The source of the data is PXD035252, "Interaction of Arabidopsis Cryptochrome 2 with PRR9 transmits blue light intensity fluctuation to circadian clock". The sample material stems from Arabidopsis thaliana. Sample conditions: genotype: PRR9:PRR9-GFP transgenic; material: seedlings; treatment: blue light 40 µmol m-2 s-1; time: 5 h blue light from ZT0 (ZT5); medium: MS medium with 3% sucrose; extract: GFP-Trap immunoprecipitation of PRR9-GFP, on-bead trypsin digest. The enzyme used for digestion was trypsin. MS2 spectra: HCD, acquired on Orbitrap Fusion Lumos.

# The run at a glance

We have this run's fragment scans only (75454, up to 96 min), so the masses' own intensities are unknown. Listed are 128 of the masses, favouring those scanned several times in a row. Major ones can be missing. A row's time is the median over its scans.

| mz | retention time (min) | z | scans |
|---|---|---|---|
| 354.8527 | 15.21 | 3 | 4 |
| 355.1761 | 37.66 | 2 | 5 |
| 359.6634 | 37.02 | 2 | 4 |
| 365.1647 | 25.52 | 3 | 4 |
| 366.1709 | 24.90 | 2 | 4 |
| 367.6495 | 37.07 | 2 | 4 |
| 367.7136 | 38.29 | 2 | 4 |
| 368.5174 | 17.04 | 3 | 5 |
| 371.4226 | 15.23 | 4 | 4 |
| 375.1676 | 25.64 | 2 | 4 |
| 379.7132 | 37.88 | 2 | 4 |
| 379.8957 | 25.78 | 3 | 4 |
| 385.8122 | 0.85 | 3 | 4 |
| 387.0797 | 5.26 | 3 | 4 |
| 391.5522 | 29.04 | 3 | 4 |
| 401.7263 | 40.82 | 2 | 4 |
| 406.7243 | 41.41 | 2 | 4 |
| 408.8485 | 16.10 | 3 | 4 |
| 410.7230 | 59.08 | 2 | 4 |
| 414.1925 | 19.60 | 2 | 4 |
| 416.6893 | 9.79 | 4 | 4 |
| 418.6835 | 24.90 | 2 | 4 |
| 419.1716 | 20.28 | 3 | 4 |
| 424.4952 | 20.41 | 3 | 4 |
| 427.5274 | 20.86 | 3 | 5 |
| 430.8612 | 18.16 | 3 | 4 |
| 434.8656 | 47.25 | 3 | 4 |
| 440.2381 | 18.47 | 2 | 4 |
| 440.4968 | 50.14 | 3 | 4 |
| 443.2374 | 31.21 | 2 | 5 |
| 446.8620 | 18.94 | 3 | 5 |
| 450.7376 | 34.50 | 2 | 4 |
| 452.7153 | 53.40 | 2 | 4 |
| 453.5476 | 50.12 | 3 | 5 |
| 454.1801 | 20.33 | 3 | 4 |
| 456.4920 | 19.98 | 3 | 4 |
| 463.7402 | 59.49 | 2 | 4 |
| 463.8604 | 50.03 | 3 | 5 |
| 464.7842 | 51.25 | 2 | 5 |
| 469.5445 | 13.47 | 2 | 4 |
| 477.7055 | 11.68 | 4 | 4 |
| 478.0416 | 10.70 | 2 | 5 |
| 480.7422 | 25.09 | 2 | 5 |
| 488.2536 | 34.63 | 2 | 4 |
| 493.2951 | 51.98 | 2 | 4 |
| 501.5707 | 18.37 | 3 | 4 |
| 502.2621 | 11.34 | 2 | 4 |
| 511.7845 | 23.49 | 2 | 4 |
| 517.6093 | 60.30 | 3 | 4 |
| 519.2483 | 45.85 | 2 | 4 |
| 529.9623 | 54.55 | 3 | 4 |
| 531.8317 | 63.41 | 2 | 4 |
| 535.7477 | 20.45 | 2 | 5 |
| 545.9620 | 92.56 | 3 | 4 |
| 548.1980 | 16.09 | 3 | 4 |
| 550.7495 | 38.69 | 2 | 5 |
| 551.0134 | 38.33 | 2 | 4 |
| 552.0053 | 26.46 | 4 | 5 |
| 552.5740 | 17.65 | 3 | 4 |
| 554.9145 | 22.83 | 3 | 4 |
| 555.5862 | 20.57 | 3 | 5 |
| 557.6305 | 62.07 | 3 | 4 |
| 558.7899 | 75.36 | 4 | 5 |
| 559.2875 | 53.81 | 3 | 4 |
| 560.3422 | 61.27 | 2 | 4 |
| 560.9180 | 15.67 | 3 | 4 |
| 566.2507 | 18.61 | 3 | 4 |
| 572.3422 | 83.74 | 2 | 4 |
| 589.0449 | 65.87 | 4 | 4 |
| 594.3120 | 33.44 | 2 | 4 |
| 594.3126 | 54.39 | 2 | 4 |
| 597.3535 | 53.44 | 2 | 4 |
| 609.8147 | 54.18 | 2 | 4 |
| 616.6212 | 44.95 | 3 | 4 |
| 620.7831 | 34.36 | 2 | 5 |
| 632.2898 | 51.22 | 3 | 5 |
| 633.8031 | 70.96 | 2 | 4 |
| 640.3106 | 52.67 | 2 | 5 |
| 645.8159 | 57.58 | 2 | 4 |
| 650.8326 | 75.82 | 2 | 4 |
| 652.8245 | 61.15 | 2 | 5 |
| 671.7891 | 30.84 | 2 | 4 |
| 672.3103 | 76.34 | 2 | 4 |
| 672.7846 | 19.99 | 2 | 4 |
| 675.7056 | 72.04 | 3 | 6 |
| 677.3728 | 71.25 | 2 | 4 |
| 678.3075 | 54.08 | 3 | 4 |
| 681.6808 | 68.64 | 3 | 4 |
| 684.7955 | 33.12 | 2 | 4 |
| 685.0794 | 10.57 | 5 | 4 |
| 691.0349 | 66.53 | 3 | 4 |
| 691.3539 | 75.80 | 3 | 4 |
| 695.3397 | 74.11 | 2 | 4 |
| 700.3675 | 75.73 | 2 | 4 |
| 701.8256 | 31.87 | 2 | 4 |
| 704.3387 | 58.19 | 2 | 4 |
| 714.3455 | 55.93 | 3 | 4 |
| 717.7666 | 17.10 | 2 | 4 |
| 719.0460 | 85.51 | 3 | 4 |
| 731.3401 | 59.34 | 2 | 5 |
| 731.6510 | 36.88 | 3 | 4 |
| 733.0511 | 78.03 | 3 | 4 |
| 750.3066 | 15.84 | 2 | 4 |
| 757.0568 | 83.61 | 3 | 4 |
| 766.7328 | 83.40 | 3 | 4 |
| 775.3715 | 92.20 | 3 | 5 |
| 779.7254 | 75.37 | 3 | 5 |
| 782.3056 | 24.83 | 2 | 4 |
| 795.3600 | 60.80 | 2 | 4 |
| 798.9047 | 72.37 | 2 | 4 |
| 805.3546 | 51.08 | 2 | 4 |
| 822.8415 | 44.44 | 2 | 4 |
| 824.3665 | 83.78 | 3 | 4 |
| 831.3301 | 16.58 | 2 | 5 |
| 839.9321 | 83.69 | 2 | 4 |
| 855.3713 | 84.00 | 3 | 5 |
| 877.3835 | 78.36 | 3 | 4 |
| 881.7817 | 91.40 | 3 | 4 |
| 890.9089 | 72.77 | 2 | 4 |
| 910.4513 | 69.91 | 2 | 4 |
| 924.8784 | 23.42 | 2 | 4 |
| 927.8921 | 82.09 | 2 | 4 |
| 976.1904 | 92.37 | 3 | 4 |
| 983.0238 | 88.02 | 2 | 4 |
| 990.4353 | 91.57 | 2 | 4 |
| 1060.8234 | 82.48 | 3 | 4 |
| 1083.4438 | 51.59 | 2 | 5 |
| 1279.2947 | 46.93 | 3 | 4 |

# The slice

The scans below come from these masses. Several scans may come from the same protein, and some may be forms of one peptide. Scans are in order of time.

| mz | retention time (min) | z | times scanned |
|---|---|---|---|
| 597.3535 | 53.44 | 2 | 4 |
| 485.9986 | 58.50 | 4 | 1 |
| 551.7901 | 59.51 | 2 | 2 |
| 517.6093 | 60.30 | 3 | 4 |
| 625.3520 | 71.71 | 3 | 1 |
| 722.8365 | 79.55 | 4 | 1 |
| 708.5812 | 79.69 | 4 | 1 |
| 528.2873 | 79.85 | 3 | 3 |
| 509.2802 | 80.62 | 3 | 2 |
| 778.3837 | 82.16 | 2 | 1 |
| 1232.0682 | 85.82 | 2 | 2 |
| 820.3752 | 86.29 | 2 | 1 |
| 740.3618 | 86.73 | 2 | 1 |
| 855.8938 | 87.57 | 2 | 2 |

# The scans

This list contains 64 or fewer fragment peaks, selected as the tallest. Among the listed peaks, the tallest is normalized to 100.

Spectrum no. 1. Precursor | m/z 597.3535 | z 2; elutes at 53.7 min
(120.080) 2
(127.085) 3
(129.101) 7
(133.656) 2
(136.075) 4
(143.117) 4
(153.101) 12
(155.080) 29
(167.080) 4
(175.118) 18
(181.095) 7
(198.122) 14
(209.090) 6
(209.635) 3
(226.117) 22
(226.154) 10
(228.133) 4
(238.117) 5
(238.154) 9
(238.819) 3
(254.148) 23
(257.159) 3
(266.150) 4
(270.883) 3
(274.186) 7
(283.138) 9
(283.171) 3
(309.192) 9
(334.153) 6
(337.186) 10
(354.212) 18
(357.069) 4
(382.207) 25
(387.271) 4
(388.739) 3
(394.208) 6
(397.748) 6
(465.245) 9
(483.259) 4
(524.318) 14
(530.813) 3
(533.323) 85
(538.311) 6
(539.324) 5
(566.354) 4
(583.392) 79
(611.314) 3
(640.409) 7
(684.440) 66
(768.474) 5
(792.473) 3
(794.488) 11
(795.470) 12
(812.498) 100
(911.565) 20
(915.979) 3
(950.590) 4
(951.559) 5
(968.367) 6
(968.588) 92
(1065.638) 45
Peak identities: [(127.09, "int PG-CO"), (155.08, "int PG"), (175.12, "y(1)"), (198.12, "a(2)"), (226.12, "b(2)"), (228.13, "int VQ"), (254.15, "int PGV"), (257.16, "y(2)-NH3"), (274.19, "y(2)"), (283.14, "b(3)"), (354.21, "a(4)"), (382.21, "b(4)"), (387.27, "y(3)"), (397.75, "y(7)-H2O 2+"), (483.26, "int PGVQT"), (524.32, "y(10)-H2O 2+"), (533.32, "y(10) 2+"), (583.39, "y(5)"), (611.31, "b(6)"), (684.44, "y(6)"), (794.49, "y(7)-H2O"), (795.47, "y(7)-NH3"), (812.50, "y(7)"), (911.57, "y(8)"), (951.56, "y(9)-NH3"), (968.59, "y(9)"), (1065.64, "y(10)")]
Proposed sequence: (cam)-APGVQTPVIVR
Probability correct: 75%
Competing matches: other, probability 25%
Source protein: Catalase-2 (CAT2, P25819) (or a close relative), if the peptide is right

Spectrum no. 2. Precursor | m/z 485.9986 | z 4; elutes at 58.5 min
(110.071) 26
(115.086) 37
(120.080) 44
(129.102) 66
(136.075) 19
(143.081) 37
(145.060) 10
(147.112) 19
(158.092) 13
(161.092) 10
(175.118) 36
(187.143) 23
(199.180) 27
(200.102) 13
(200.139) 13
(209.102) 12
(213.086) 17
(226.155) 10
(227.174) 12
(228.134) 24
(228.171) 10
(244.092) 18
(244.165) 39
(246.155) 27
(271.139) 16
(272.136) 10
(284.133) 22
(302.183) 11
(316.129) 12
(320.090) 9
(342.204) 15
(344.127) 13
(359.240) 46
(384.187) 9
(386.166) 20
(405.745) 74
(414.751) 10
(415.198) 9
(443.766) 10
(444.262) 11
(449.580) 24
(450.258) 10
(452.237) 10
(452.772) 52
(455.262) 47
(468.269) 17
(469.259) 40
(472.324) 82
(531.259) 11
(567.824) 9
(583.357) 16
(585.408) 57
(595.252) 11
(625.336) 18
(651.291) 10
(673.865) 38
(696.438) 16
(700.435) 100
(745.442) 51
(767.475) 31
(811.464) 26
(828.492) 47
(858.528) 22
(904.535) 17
Peak identities: [(110.07, "imm(H)"), (120.08, "imm(F)"), (129.10, "y(1)-H2O"), (145.06, "a(2)"), (147.11, "y(1)"), (226.16, "y(2)-H2O"), (228.13, "y(4) 2+"), (244.17, "y(2)"), (302.18, "y(8) 3+"), (320.09, "b(3)"), (344.13, "int PDM"), (384.19, "b(4)-CH4SO"), (444.26, "y(8)-NH3 2+"), (449.58, "y(12) 3+"), (452.77, "y(8) 2+"), (455.26, "y(4)"), (531.26, "b(5)-CH4SO"), (567.82, "y(10) 2+"), (583.36, "y(5)"), (595.25, "b(5)"), (625.34, "y(11) 2+"), (651.29, "int PDMVHA"), (673.87, "y(12) 2+"), (696.44, "y(6)"), (767.48, "y(7)"), (904.54, "y(8)")]
Proposed sequence: DGM(ox)KFPDMVHALKPNPK
Probability correct: 99%
Competing matches: n/a
Source protein: Catalase-2 (CAT2, P25819) (or a close relative)
Probable second peptide in the scan: AAQDILLAR, charge 2, m/z 485.79; its peaks: b(2) 143.08, y(1) 175.12, y(2) 246.16, b(3) 271.14, y(3) 359.24, b(4) 386.17, y(4) 472.32, y(5) 585.41, y(6) 700.44, y(7) 828.49

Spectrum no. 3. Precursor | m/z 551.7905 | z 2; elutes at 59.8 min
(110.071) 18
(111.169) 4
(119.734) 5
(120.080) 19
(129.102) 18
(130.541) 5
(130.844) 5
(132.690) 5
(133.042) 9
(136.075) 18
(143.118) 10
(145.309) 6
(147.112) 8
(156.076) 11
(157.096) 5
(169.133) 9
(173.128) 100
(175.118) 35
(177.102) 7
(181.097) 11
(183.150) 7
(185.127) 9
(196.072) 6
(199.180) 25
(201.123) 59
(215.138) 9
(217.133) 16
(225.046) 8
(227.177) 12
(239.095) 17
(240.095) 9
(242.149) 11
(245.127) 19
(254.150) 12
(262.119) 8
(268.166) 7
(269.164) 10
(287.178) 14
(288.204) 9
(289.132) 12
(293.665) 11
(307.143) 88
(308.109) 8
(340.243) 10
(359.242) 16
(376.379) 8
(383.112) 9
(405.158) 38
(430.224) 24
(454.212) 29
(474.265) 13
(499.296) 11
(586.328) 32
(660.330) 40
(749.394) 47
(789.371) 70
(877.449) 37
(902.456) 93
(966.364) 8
Peak identities: [(173.13, "a(2)"), (175.12, "y(1)"), (201.12, "b(2)"), (288.20, "y(2)"), (359.24, "y(3)"), (474.27, "y(4)"), (660.33, "y(5)"), (789.37, "y(6)"), (902.46, "y(7)")]
Proposed sequence: SLLEE(cam)DAIR
Probability correct: 75%
Competing matches: other, probability 25%
Source protein: Catalase-2 (CAT2, P25819), if the peptide is right

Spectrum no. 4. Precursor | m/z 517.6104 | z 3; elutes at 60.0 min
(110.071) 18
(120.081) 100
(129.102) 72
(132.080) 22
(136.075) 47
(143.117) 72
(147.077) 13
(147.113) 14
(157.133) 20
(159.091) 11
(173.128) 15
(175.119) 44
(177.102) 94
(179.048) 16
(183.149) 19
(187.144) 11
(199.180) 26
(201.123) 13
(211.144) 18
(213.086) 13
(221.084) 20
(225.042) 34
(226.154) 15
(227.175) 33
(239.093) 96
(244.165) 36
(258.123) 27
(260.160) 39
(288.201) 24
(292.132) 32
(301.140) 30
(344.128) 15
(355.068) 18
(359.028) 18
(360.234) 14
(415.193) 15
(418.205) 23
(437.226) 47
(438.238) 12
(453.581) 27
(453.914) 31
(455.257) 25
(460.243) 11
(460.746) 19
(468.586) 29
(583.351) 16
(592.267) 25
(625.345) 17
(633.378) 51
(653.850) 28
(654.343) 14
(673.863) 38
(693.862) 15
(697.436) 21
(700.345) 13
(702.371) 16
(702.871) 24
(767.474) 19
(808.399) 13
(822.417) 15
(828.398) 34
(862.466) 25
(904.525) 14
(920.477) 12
Against scan 2, this peptide measures about 390.16 Da lighter. Shared peaks include scan 2's y(1), y(2), y(4), y(5), y(7), y(8), y(11) 2+ and y(12) 2+.
Peak identities: [(110.07, "imm(H)"), (120.08, "imm(F)"), (129.10, "y(1)-H2O"), (147.11, "y(1)"), (177.10, "a(1)"), (226.15, "y(2)-H2O"), (244.17, "y(2)"), (344.13, "int PDM"), (438.24, "y(4)-NH3"), (455.26, "y(4)"), (583.35, "y(5)"), (625.35, "y(11) 2+"), (654.34, "b(11) 2+"), (673.86, "y(12) 2+"), (693.86, "b(12)-H2O 2+"), (702.87, "b(12) 2+"), (767.47, "y(7)"), (904.53, "y(8)")]
Proposed sequence: (cam)-FPDMVHALKPNPK
Probability correct: 55%
Competing matches: FPDM(cam)VHALKPNPK, probability 10%; FPDMVH(cam)ALKPNPK, probability 10%; other, probability 25%
Positional isomers that this scan does not fully resolve.
Source protein: Catalase-2 (CAT2, P25819) (or a close relative), if the peptide is right

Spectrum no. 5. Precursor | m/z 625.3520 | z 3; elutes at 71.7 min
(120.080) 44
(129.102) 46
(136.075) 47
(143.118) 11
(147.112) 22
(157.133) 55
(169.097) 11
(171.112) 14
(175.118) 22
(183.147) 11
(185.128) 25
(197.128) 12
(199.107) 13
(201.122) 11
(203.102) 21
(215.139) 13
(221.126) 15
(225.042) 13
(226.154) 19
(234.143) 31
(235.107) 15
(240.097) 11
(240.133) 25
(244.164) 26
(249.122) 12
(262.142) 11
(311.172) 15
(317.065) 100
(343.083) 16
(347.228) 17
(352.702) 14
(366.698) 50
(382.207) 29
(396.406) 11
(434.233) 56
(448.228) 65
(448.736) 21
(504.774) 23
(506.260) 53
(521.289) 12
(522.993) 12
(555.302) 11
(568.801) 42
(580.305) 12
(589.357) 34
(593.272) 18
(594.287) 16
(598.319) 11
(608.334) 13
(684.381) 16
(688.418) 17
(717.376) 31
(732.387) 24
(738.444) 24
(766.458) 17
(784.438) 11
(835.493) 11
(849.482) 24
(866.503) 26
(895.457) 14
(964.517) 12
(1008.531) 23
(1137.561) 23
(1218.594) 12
Peak identities: [(129.10, "y(1)-H2O"), (136.08, "imm(Y)"), (147.11, "y(1)"), (226.15, "y(2)-H2O"), (244.16, "y(2)"), (311.17, "int PVN"), (366.70, "b(6) 2+"), (382.21, "int LGPN"), (448.23, "b(7) 2+"), (504.77, "b(8) 2+"), (521.29, "b(4)"), (568.80, "b(9) 2+"), (608.33, "y(6)-NH3"), (732.39, "b(6)"), (738.44, "y(7)"), (849.48, "y(8)-NH3"), (866.50, "y(8)"), (895.46, "b(7)"), (1008.53, "b(8)")]
Proposed sequence: H(cam)RLGPNYLQLPVNAPK
Probability correct: 30%
Competing matches: (cam)-HRLGPNYLQLPVNAPK, probability 5%; other, probability 65%
Positional isomers that this scan does not fully resolve.
Source protein: Catalase-2 (CAT2, P25819) (or a close relative), if the peptide is right

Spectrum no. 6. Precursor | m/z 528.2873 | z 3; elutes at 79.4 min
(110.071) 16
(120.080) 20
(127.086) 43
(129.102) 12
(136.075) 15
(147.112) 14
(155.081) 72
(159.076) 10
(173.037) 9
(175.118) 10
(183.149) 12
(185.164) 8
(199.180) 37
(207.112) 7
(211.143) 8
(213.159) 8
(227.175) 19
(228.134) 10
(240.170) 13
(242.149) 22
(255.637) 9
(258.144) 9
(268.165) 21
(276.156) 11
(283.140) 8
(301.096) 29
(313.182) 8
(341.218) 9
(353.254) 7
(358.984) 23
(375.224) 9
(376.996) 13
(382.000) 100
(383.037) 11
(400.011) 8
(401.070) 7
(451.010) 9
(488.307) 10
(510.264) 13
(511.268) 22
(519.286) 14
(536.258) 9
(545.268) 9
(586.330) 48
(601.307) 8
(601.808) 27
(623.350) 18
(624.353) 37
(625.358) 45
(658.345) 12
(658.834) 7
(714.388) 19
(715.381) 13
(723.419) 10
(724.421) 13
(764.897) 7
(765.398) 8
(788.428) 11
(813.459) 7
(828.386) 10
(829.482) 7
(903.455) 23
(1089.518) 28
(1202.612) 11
Peak identities: [(110.07, "imm(H)"), (127.09, "a(2)"), (129.10, "y(1)-H2O"), (136.08, "imm(Y)"), (147.11, "y(1)"), (155.08, "b(2)"), (240.17, "a(3)"), (258.14, "y(2)-H2O"), (268.17, "b(3)"), (276.16, "y(2)"), (313.18, "y(5) 2+"), (375.22, "y(3)"), (488.31, "y(4)"), (536.26, "y(8)-H2O 2+"), (545.27, "y(8) 2+"), (601.81, "y(9) 2+"), (625.36, "y(5)"), (658.35, "y(10) 2+"), (788.43, "y(6)"), (903.46, "y(7)"), (1089.52, "y(8)"), (1202.61, "y(9)")]
Proposed sequence: GPILLE(cam)DYHLVEK
Probability correct: 75%
Competing matches: other, probability 25%
Source protein: Catalase-2 (CAT2, P25819), if the peptide is right

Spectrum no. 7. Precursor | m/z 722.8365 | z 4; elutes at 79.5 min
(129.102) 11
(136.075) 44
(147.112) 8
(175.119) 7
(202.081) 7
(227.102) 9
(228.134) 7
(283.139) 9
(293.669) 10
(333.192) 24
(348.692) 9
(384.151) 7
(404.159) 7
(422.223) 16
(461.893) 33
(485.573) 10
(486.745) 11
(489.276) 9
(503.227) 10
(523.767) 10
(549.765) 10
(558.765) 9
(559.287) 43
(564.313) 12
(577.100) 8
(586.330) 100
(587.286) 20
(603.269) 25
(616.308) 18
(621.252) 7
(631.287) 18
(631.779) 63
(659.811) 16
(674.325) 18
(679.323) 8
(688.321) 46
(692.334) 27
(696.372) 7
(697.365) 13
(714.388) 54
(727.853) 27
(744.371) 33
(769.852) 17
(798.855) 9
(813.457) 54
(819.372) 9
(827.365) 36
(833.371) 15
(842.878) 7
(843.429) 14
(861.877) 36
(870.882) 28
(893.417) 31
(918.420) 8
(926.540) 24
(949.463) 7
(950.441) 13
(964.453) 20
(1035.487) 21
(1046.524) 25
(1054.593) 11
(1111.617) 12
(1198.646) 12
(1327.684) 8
Peak identities: [(129.10, "a(2)"), (136.08, "imm(Y)"), (147.11, "y(1)"), (333.19, "y(2)"), (559.29, "y(4)"), (631.78, "b(12) 2+"), (688.32, "b(13) 2+"), (769.85, "b(14) 2+"), (819.37, "y(6)-NH3"), (827.37, "b(15) 2+"), (861.88, "b(16)-H2O 2+"), (870.88, "b(16) 2+"), (893.42, "y(7)"), (918.42, "b(9)"), (964.45, "y(8)"), (1035.49, "y(9)")]
Proposed sequence: VGGTNHSH(cam)ATQDLYDSIAAGNYPEWK
Probability correct: 10%
Competing matches: VGGTNH(cam)SHATQDLYDSIAAGNYPEWK, probability 10%; (cam)-VGGTNHSHATQDLYDSIAAGNYPEWK, probability 10%; other, probability 70%
Positional isomers that this scan does not fully resolve.
Source protein: Catalase-2 (CAT2, P25819), if the peptide is right

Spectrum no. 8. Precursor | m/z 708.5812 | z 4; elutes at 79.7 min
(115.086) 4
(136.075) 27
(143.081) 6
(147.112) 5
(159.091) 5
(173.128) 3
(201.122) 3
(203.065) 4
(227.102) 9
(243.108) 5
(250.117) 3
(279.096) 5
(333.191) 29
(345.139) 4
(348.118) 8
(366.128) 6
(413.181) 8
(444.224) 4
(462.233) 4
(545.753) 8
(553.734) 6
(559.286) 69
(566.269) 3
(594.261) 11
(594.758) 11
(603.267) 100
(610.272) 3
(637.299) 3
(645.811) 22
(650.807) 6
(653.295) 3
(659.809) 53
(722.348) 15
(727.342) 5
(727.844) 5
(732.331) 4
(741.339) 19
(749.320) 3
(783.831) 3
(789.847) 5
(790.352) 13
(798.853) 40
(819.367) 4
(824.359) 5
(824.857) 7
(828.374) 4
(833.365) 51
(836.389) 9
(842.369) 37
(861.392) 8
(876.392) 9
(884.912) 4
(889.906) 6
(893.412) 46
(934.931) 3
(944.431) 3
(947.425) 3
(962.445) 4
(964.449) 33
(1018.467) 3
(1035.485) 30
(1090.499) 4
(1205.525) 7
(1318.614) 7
Peak identities: [(115.09, "int AA-CO"), (136.08, "imm(Y)"), (143.08, "int AA"), (147.11, "y(1)"), (159.09, "imm(W)"), (173.13, "int SI-CO"), (201.12, "int SI"), (203.07, "int DS"), (227.10, "int PE"), (243.11, "int AGN"), (279.10, "int YD"), (333.19, "y(2)"), (345.14, "int TQD"), (348.12, "int YDS-H2O"), (366.13, "int YDS"), (413.18, "int PEW"), (444.22, "y(3)-H2O"), (462.23, "y(3)"), (545.75, "b(11) 2+"), (559.29, "y(4)"), (566.27, "b(6)"), (594.26, "b(12)-H2O 2+"), (594.76, "b(12)-NH3 2+"), (603.27, "b(12) 2+"), (650.81, "b(13)-H2O 2+"), (653.30, "b(7)"), (659.81, "b(13) 2+"), (722.35, "y(5)"), (732.33, "b(14)-H2O 2+"), (741.34, "b(14) 2+"), (789.85, "b(15)-H2O 2+"), (790.35, "b(8)"), (798.85, "b(15) 2+"), (819.37, "y(6)-NH3"), (833.37, "b(16)-H2O 2+"), (836.39, "y(6)"), (842.37, "b(16) 2+"), (861.39, "b(9)"), (876.39, "y(7)-NH3"), (889.91, "b(17)-H2O 2+"), (893.41, "y(7)"), (944.43, "b(10)-H2O"), (947.43, "y(8)-NH3"), (962.45, "b(10)"), (964.45, "y(8)"), (1018.47, "y(9)-NH3"), (1035.49, "y(9)"), (1090.50, "b(11)"), (1205.53, "b(12)"), (1318.61, "b(13)")]
Proposed sequence: VGGTNHSHATQDLYDSIAAGNYPEWK
Probability correct: 99%
Competing matches: n/a
Source protein: Catalase-2 (CAT2, P25819)

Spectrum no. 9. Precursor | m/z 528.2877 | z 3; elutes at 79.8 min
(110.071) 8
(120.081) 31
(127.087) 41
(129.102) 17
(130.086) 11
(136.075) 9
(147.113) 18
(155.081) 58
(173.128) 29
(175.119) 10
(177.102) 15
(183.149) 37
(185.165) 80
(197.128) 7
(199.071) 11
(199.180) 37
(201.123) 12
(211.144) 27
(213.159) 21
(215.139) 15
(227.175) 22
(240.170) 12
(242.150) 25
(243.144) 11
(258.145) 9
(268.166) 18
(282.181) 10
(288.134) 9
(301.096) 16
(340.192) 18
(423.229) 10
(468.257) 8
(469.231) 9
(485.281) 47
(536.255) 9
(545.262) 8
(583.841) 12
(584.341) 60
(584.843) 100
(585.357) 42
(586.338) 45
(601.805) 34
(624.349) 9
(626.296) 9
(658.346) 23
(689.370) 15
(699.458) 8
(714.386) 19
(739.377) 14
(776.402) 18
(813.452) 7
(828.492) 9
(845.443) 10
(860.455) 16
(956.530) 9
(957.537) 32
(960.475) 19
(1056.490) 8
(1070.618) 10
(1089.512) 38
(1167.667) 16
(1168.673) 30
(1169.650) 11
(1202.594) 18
Peak identities: [(110.07, "imm(H)"), (127.09, "a(2)"), (129.10, "y(1)-H2O"), (130.09, "y(1)-NH3"), (136.08, "imm(Y)"), (147.11, "y(1)"), (155.08, "b(2)"), (240.17, "a(3)"), (258.15, "y(2)-H2O"), (268.17, "b(3)"), (423.23, "y(6) 2+"), (536.26, "y(8)-H2O 2+"), (545.26, "y(8) 2+"), (601.81, "y(9) 2+"), (658.35, "y(10) 2+"), (845.44, "y(6)"), (960.48, "y(7)"), (1089.51, "y(8)"), (1202.59, "y(9)")]
Proposed sequence: GPILLEDYH(cam)LVEK
Probability correct: 75%
Competing matches: other, probability 25%
Source protein: Catalase-2 (CAT2, P25819), if the peptide is right

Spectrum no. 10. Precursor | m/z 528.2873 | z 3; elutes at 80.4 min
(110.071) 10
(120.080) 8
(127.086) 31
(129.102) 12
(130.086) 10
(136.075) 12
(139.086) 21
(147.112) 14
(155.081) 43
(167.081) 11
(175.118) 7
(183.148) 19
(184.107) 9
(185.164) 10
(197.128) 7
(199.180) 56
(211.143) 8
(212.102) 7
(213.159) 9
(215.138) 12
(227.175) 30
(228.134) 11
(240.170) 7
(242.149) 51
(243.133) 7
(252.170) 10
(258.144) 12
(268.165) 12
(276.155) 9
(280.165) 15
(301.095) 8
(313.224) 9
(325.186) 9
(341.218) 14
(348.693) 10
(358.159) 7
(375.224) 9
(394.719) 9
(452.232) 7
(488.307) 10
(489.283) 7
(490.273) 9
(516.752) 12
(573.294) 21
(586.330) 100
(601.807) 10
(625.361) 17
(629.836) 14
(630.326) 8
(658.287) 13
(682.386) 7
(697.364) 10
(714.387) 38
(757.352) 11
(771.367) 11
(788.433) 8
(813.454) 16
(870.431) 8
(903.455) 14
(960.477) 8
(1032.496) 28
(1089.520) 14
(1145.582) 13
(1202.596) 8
Peak identities: [(110.07, "imm(H)"), (129.10, "y(1)-H2O"), (130.09, "y(1)-NH3"), (136.08, "imm(Y)"), (147.11, "y(1)"), (184.11, "a(2)"), (212.10, "b(2)"), (258.14, "y(2)-H2O"), (276.16, "y(2)"), (325.19, "b(3)"), (358.16, "int LED"), (375.22, "y(3)"), (394.72, "y(6) 2+"), (452.23, "y(7) 2+"), (488.31, "y(4)"), (490.27, "y(12) 3+"), (516.75, "y(8) 2+"), (573.29, "y(9) 2+"), (625.36, "y(5)"), (629.84, "y(10) 2+"), (788.43, "y(6)"), (903.46, "y(7)"), (1032.50, "y(8)"), (1145.58, "y(9)")]
Proposed sequence: (cam)-GPILLEDYHLVEK
Probability correct: 55%
Competing matches: other, probability 45%
Source protein: Catalase-2 (CAT2, P25819), if the peptide is right

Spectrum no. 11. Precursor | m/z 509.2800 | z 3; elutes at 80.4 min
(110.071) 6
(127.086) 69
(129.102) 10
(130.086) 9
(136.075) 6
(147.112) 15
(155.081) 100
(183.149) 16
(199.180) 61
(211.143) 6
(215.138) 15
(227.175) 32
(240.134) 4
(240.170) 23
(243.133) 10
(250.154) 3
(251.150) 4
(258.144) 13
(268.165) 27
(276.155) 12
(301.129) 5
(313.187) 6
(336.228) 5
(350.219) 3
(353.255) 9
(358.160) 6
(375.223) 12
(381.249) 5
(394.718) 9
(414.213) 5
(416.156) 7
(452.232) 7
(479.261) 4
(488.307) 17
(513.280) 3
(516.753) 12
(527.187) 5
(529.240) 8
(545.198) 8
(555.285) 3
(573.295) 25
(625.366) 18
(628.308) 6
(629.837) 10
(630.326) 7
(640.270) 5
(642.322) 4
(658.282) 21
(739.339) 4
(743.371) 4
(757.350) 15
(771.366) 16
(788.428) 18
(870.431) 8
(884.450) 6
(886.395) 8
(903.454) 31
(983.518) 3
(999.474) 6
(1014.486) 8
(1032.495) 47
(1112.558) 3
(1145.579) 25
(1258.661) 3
Peak identities: [(110.07, "imm(H)"), (127.09, "a(2)"), (129.10, "y(1)-H2O"), (130.09, "y(1)-NH3"), (136.08, "imm(Y)"), (147.11, "y(1)"), (155.08, "b(2)"), (183.15, "int PI-CO"), (199.18, "int IL-CO"), (211.14, "int PI"), (215.14, "int LE-CO"), (227.18, "int IL"), (240.17, "a(3)"), (243.13, "int LE"), (250.15, "b(3)-H2O"), (251.15, "int HL"), (258.14, "y(2)-H2O"), (268.17, "b(3)"), (276.16, "y(2)"), (301.13, "int YH"), (313.19, "y(5) 2+"), (350.22, "int HLV"), (353.26, "a(4)"), (358.16, "int LED"), (375.22, "y(3)"), (381.25, "b(4)"), (394.72, "y(6) 2+"), (414.21, "int YHL"), (416.16, "int DYH"), (452.23, "y(7) 2+"), (479.26, "int HLVE"), (488.31, "y(4)"), (513.28, "int YHLV"), (516.75, "y(8) 2+"), (529.24, "int DYHL"), (545.20, "int EDYH"), (573.30, "y(9) 2+"), (625.37, "y(5)"), (629.84, "y(10) 2+"), (788.43, "y(6)"), (903.45, "y(7)"), (1014.49, "y(8)-H2O"), (1032.50, "y(8)"), (1145.58, "y(9)"), (1258.66, "y(10)")]
Proposed sequence: GPILLEDYHLVEK
Probability correct: 99%
Competing matches: n/a
Source protein: Catalase-2 (CAT2, P25819)

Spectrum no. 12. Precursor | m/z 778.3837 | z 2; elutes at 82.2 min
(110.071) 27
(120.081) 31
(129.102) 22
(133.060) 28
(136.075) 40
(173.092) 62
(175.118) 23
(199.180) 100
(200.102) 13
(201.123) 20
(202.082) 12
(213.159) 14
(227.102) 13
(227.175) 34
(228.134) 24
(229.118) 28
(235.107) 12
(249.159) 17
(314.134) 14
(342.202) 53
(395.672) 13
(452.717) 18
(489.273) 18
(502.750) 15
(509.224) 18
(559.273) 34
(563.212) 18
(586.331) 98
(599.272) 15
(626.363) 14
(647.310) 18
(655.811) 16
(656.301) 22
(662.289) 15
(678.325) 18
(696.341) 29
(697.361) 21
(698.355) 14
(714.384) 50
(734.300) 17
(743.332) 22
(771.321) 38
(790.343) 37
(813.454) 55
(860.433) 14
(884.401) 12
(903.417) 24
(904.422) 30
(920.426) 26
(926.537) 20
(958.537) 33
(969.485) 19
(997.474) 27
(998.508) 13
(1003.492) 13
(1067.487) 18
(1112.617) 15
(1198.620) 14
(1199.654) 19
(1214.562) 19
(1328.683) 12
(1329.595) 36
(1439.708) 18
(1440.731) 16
Peak identities: [(110.07, "imm(H)"), (120.08, "imm(F)"), (133.06, "y(1)"), (199.18, "a(2)"), (227.18, "b(2)"), (228.13, "y(2)-H2O"), (229.12, "y(2)-NH3"), (314.13, "int PES"), (342.20, "b(3)"), (489.27, "b(4)"), (509.22, "int FSHH"), (559.27, "y(5)"), (599.27, "y(10)-NH3 2+"), (655.81, "b(11) 2+"), (656.30, "y(11)-H2O 2+"), (678.33, "y(6)-H2O"), (696.34, "y(6)"), (860.43, "b(7)"), (920.43, "y(8)"), (997.47, "b(8)"), (1067.49, "y(9)"), (1214.56, "y(10)"), (1329.60, "y(11)")]
Proposed sequence: ILDFFSHHPESLN
Probability correct: 99%
Competing matches: n/a
Source protein: Catalase-2 (CAT2, P25819)

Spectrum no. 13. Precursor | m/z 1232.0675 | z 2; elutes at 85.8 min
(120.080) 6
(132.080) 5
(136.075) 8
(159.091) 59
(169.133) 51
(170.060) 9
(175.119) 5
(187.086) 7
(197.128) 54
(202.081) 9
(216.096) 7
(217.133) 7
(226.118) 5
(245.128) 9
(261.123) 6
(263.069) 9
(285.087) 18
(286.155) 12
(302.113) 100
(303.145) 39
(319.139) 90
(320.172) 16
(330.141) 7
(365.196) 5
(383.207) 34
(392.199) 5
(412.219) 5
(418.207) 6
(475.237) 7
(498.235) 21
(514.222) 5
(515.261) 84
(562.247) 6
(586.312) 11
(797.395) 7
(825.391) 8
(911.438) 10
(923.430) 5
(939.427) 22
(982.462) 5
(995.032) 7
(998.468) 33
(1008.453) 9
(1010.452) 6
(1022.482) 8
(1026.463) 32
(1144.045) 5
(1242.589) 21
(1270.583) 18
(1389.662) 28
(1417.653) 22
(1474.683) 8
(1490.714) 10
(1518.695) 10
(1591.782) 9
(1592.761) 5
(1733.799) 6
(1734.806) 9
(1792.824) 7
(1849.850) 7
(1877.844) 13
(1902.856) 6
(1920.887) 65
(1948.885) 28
Peak identities: [(120.08, "imm(F)"), (136.08, "imm(Y)"), (159.09, "imm(W)"), (169.13, "int PV-CO"), (197.13, "int PV"), (202.08, "int NS"), (216.10, "int TN"), (217.13, "int PF-CO"), (226.12, "int GAP"), (245.13, "int PF"), (286.16, "int VW"), (302.11, "y(2)-NH3"), (303.15, "b(2)-NH3"), (319.14, "y(2)"), (320.17, "b(2)"), (330.14, "int NSGA"), (383.21, "int PVW"), (392.20, "int PFF"), (418.21, "y(3)"), (498.24, "y(4)-NH3"), (515.26, "y(4)"), (797.40, "a(7)"), (825.39, "b(7)"), (911.44, "a(8)"), (939.43, "b(8)"), (998.47, "a(9)"), (1008.45, "b(9)-H2O"), (1026.46, "b(9)"), (1242.59, "a(11)"), (1270.58, "b(11)"), (1389.66, "a(12)"), (1417.65, "b(12)"), (1490.71, "a(13)"), (1518.70, "b(13)"), (1733.80, "b(15)"), (1734.81, "b(15) 13C"), (1849.85, "a(17)"), (1877.84, "b(17)"), (1920.89, "a(18)"), (1948.89, "b(18)")]
Proposed sequence: YRPASSYNSPFFTTNSGAPVWN
Probability correct: 99%
Competing matches: n/a
Source protein: Catalase-2 (CAT2, P25819)

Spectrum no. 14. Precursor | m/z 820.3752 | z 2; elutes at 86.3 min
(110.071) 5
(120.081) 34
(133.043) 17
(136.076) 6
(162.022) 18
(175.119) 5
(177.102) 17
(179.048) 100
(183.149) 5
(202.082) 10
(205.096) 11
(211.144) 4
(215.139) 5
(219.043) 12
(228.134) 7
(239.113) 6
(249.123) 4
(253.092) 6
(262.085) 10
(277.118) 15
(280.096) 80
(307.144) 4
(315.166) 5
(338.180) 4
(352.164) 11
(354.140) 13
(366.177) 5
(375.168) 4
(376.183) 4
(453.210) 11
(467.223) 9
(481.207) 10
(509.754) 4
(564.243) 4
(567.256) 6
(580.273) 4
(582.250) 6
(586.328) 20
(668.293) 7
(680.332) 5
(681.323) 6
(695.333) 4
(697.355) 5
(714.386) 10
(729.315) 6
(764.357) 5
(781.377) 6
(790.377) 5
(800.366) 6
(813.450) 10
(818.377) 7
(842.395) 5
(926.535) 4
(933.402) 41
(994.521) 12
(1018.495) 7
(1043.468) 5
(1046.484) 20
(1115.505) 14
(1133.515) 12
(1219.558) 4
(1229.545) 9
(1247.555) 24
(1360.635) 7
Peak identities: [(110.07, "imm(H)"), (120.08, "imm(F)"), (133.04, "imm(C(cam))"), (177.10, "a(2)"), (179.05, "y(1)"), (202.08, "int SN"), (205.10, "b(2)"), (215.14, "int LT"), (228.13, "int NL"), (239.11, "int TH"), (249.12, "int FE-CO"), (253.09, "int HD"), (262.09, "y(2)-H2O"), (277.12, "int FE"), (280.10, "y(2)"), (315.17, "int ISN"), (338.18, "int VTH"), (352.16, "b(3)"), (354.14, "int THD"), (366.18, "int HDI"), (375.17, "y(3)-H2O"), (376.18, "int FEV"), (453.21, "a(4)"), (467.22, "int EVTH"), (481.21, "b(4)"), (567.26, "b(10) 2+"), (580.27, "b(5)"), (681.32, "b(6)"), (800.37, "b(7)-H2O"), (818.38, "b(7)"), (933.40, "b(8)"), (1018.50, "a(9)"), (1046.48, "b(9)"), (1115.51, "b(10)-H2O"), (1133.52, "b(10)"), (1219.56, "a(11)"), (1229.55, "b(11)-H2O"), (1247.56, "b(11)"), (1360.64, "b(12)")]
Proposed sequence: GFFEVTHDISNLTC(cam)
Probability correct: 99%
Competing matches: n/a
Source protein: Catalase-2 (CAT2, P25819) (or a close relative)

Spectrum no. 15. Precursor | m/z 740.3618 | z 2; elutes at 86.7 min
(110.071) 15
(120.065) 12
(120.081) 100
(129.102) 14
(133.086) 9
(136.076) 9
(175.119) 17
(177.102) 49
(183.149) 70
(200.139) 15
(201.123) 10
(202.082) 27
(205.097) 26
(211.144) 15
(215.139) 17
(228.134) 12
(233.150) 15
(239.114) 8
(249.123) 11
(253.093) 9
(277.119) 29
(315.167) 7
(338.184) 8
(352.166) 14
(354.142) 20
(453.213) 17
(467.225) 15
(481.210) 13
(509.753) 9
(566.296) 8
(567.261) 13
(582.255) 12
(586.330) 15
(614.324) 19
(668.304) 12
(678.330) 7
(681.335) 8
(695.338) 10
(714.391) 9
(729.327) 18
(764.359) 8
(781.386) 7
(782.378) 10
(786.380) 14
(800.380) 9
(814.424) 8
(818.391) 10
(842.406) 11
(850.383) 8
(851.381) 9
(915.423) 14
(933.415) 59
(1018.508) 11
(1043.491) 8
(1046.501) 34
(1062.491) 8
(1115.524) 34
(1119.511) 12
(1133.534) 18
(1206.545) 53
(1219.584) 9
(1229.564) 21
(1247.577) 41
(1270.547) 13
Compared with scan 14, this peptide measures about 160.03 Da lighter. The peaks in common include scan 14's b(4), b(6), b(7), b(8), b(9), b(10), b(10) 2+ and b(11). Moved by the same mass: scan 14's y(2) to 120.07 (y(1) here).
Peak identities: [(110.07, "imm(H)"), (120.07, "y(1)"), (120.08, "imm(F)"), (177.10, "a(2)"), (200.14, "int NL-CO"), (201.12, "int VT"), (202.08, "int SN"), (205.10, "b(2)"), (215.14, "y(2)-H2O"), (228.13, "int NL"), (233.15, "y(2)"), (239.11, "int TH"), (249.12, "int FE-CO"), (253.09, "int HD"), (277.12, "int FE"), (315.17, "int ISN"), (338.18, "int VTH"), (352.17, "b(3)"), (354.14, "int THD"), (453.21, "a(4)"), (467.23, "int EVTH"), (481.21, "b(4)"), (567.26, "b(10) 2+"), (681.34, "b(6)"), (781.39, "y(7)-H2O"), (782.38, "y(7)-NH3"), (800.38, "b(7)-H2O"), (818.39, "b(7)"), (933.42, "b(8)"), (1018.51, "a(9)"), (1046.50, "b(9)"), (1115.52, "b(10)-H2O"), (1133.53, "b(10)"), (1219.58, "a(11)"), (1229.56, "b(11)-H2O"), (1247.58, "b(11)")]
Proposed sequence: GFFEVTHDISNLT
Probability correct: 99%
Competing matches: n/a
Source protein: Catalase-2 (CAT2, P25819) (or a close relative)

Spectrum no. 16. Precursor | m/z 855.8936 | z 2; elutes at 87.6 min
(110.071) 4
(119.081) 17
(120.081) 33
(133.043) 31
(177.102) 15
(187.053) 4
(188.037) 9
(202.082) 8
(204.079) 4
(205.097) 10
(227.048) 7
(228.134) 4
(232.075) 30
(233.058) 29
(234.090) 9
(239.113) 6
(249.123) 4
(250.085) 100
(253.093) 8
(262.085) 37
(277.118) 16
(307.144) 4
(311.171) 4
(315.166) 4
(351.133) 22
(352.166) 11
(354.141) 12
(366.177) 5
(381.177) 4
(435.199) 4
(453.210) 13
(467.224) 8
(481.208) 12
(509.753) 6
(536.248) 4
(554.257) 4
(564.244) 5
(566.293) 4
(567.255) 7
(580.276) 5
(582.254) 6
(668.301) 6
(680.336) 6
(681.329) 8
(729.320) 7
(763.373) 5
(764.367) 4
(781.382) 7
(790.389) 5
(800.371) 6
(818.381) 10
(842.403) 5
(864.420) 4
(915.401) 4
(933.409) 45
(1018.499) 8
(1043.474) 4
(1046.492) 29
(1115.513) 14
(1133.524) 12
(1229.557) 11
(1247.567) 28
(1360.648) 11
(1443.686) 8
Against scan 14, the neutral mass is about 71.04 Da heavier. The peaks in common include scan 14's b(5), b(6), b(7), b(8), b(9), b(10), b(11) and b(12). Shifted by that mass: scan 14's y(1) to 250.09 (y(2) here), y(2) to 351.13 (y(3) here).
Peak identities: [(110.07, "imm(H)"), (120.08, "imm(F)"), (133.04, "imm(C(cam))"), (177.10, "a(2)"), (202.08, "int SN"), (205.10, "b(2)"), (228.13, "int NL"), (232.08, "y(2)-H2O"), (234.09, "int TC(cam)-CO"), (239.11, "int TH"), (249.12, "int FE-CO"), (250.09, "y(2)"), (253.09, "int HD"), (262.09, "int TC(cam)"), (277.12, "int FE"), (315.17, "int ISN"), (351.13, "y(3)"), (352.17, "b(3)"), (354.14, "int THD"), (366.18, "int HDI"), (453.21, "a(4)"), (467.22, "int EVTH"), (481.21, "b(4)"), (580.28, "b(5)"), (681.33, "b(6)"), (790.39, "a(7)"), (800.37, "b(7)-H2O"), (818.38, "b(7)"), (915.40, "b(8)-H2O"), (933.41, "b(8)"), (1018.50, "a(9)"), (1046.49, "b(9)"), (1115.51, "b(10)-H2O"), (1133.52, "b(10)"), (1229.56, "b(11)-H2O"), (1247.57, "b(11)"), (1360.65, "b(12)"), (1443.69, "b(13)-H2O")]
Proposed sequence: GFFEVTHDISNLTC(cam)A
Probability correct: 99%
Competing matches: n/a
Source protein: Catalase-2 (CAT2, P25819) (or a close relative)

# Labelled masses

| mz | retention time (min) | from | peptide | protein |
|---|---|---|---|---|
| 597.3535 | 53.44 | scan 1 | (cam)-APGVQTPVIVR (uncertain) | CAT2 (or a close relative), if the peptide is right |
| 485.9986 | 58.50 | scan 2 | DGM(ox)KFPDMVHALKPNPK | CAT2 (or a close relative) |
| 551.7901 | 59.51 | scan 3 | SLLEE(cam)DAIR (uncertain) | CAT2, if the peptide is right |
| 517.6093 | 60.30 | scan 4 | (cam)-FPDMVHALKPNPK (uncertain) | CAT2 (or a close relative), if the peptide is right |
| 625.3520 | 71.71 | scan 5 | H(cam)RLGPNYLQLPVNAPK (only a guess) | CAT2 (or a close relative), if the peptide is right |
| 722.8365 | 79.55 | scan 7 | VGGTNHSH(cam)ATQDLYDSIAAGNYPEWK (only a guess) | CAT2, if the peptide is right |
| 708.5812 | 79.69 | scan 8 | VGGTNHSHATQDLYDSIAAGNYPEWK | CAT2 |
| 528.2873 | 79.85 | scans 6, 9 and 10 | GPILLE(cam)DYHLVEK (uncertain) | CAT2, if the peptide is right |
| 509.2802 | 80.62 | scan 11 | GPILLEDYHLVEK | CAT2 |
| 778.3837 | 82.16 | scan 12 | ILDFFSHHPESLN | CAT2 |
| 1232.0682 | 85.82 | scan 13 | YRPASSYNSPFFTTNSGAPVWN | CAT2 |
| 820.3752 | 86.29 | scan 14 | GFFEVTHDISNLTC(cam) | CAT2 (or a close relative) |
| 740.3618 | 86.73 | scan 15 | GFFEVTHDISNLT | CAT2 (or a close relative) |
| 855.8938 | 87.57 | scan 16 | GFFEVTHDISNLTC(cam)A | CAT2 (or a close relative) |

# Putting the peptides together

- Scans 2, 8, 11, 12, 13, 14, 15 and 16: 8 peptides of Catalase-2 (CAT2, P25819). These scans cover residues 6-27, 38-50, 73-87, 147-163, 172-184 and 243-268 of its 492 residues. 4 of the peptides could also come from a close relative. Scans 1, 3, 4, 5, 6, 7, 9 and 10 may belong here too.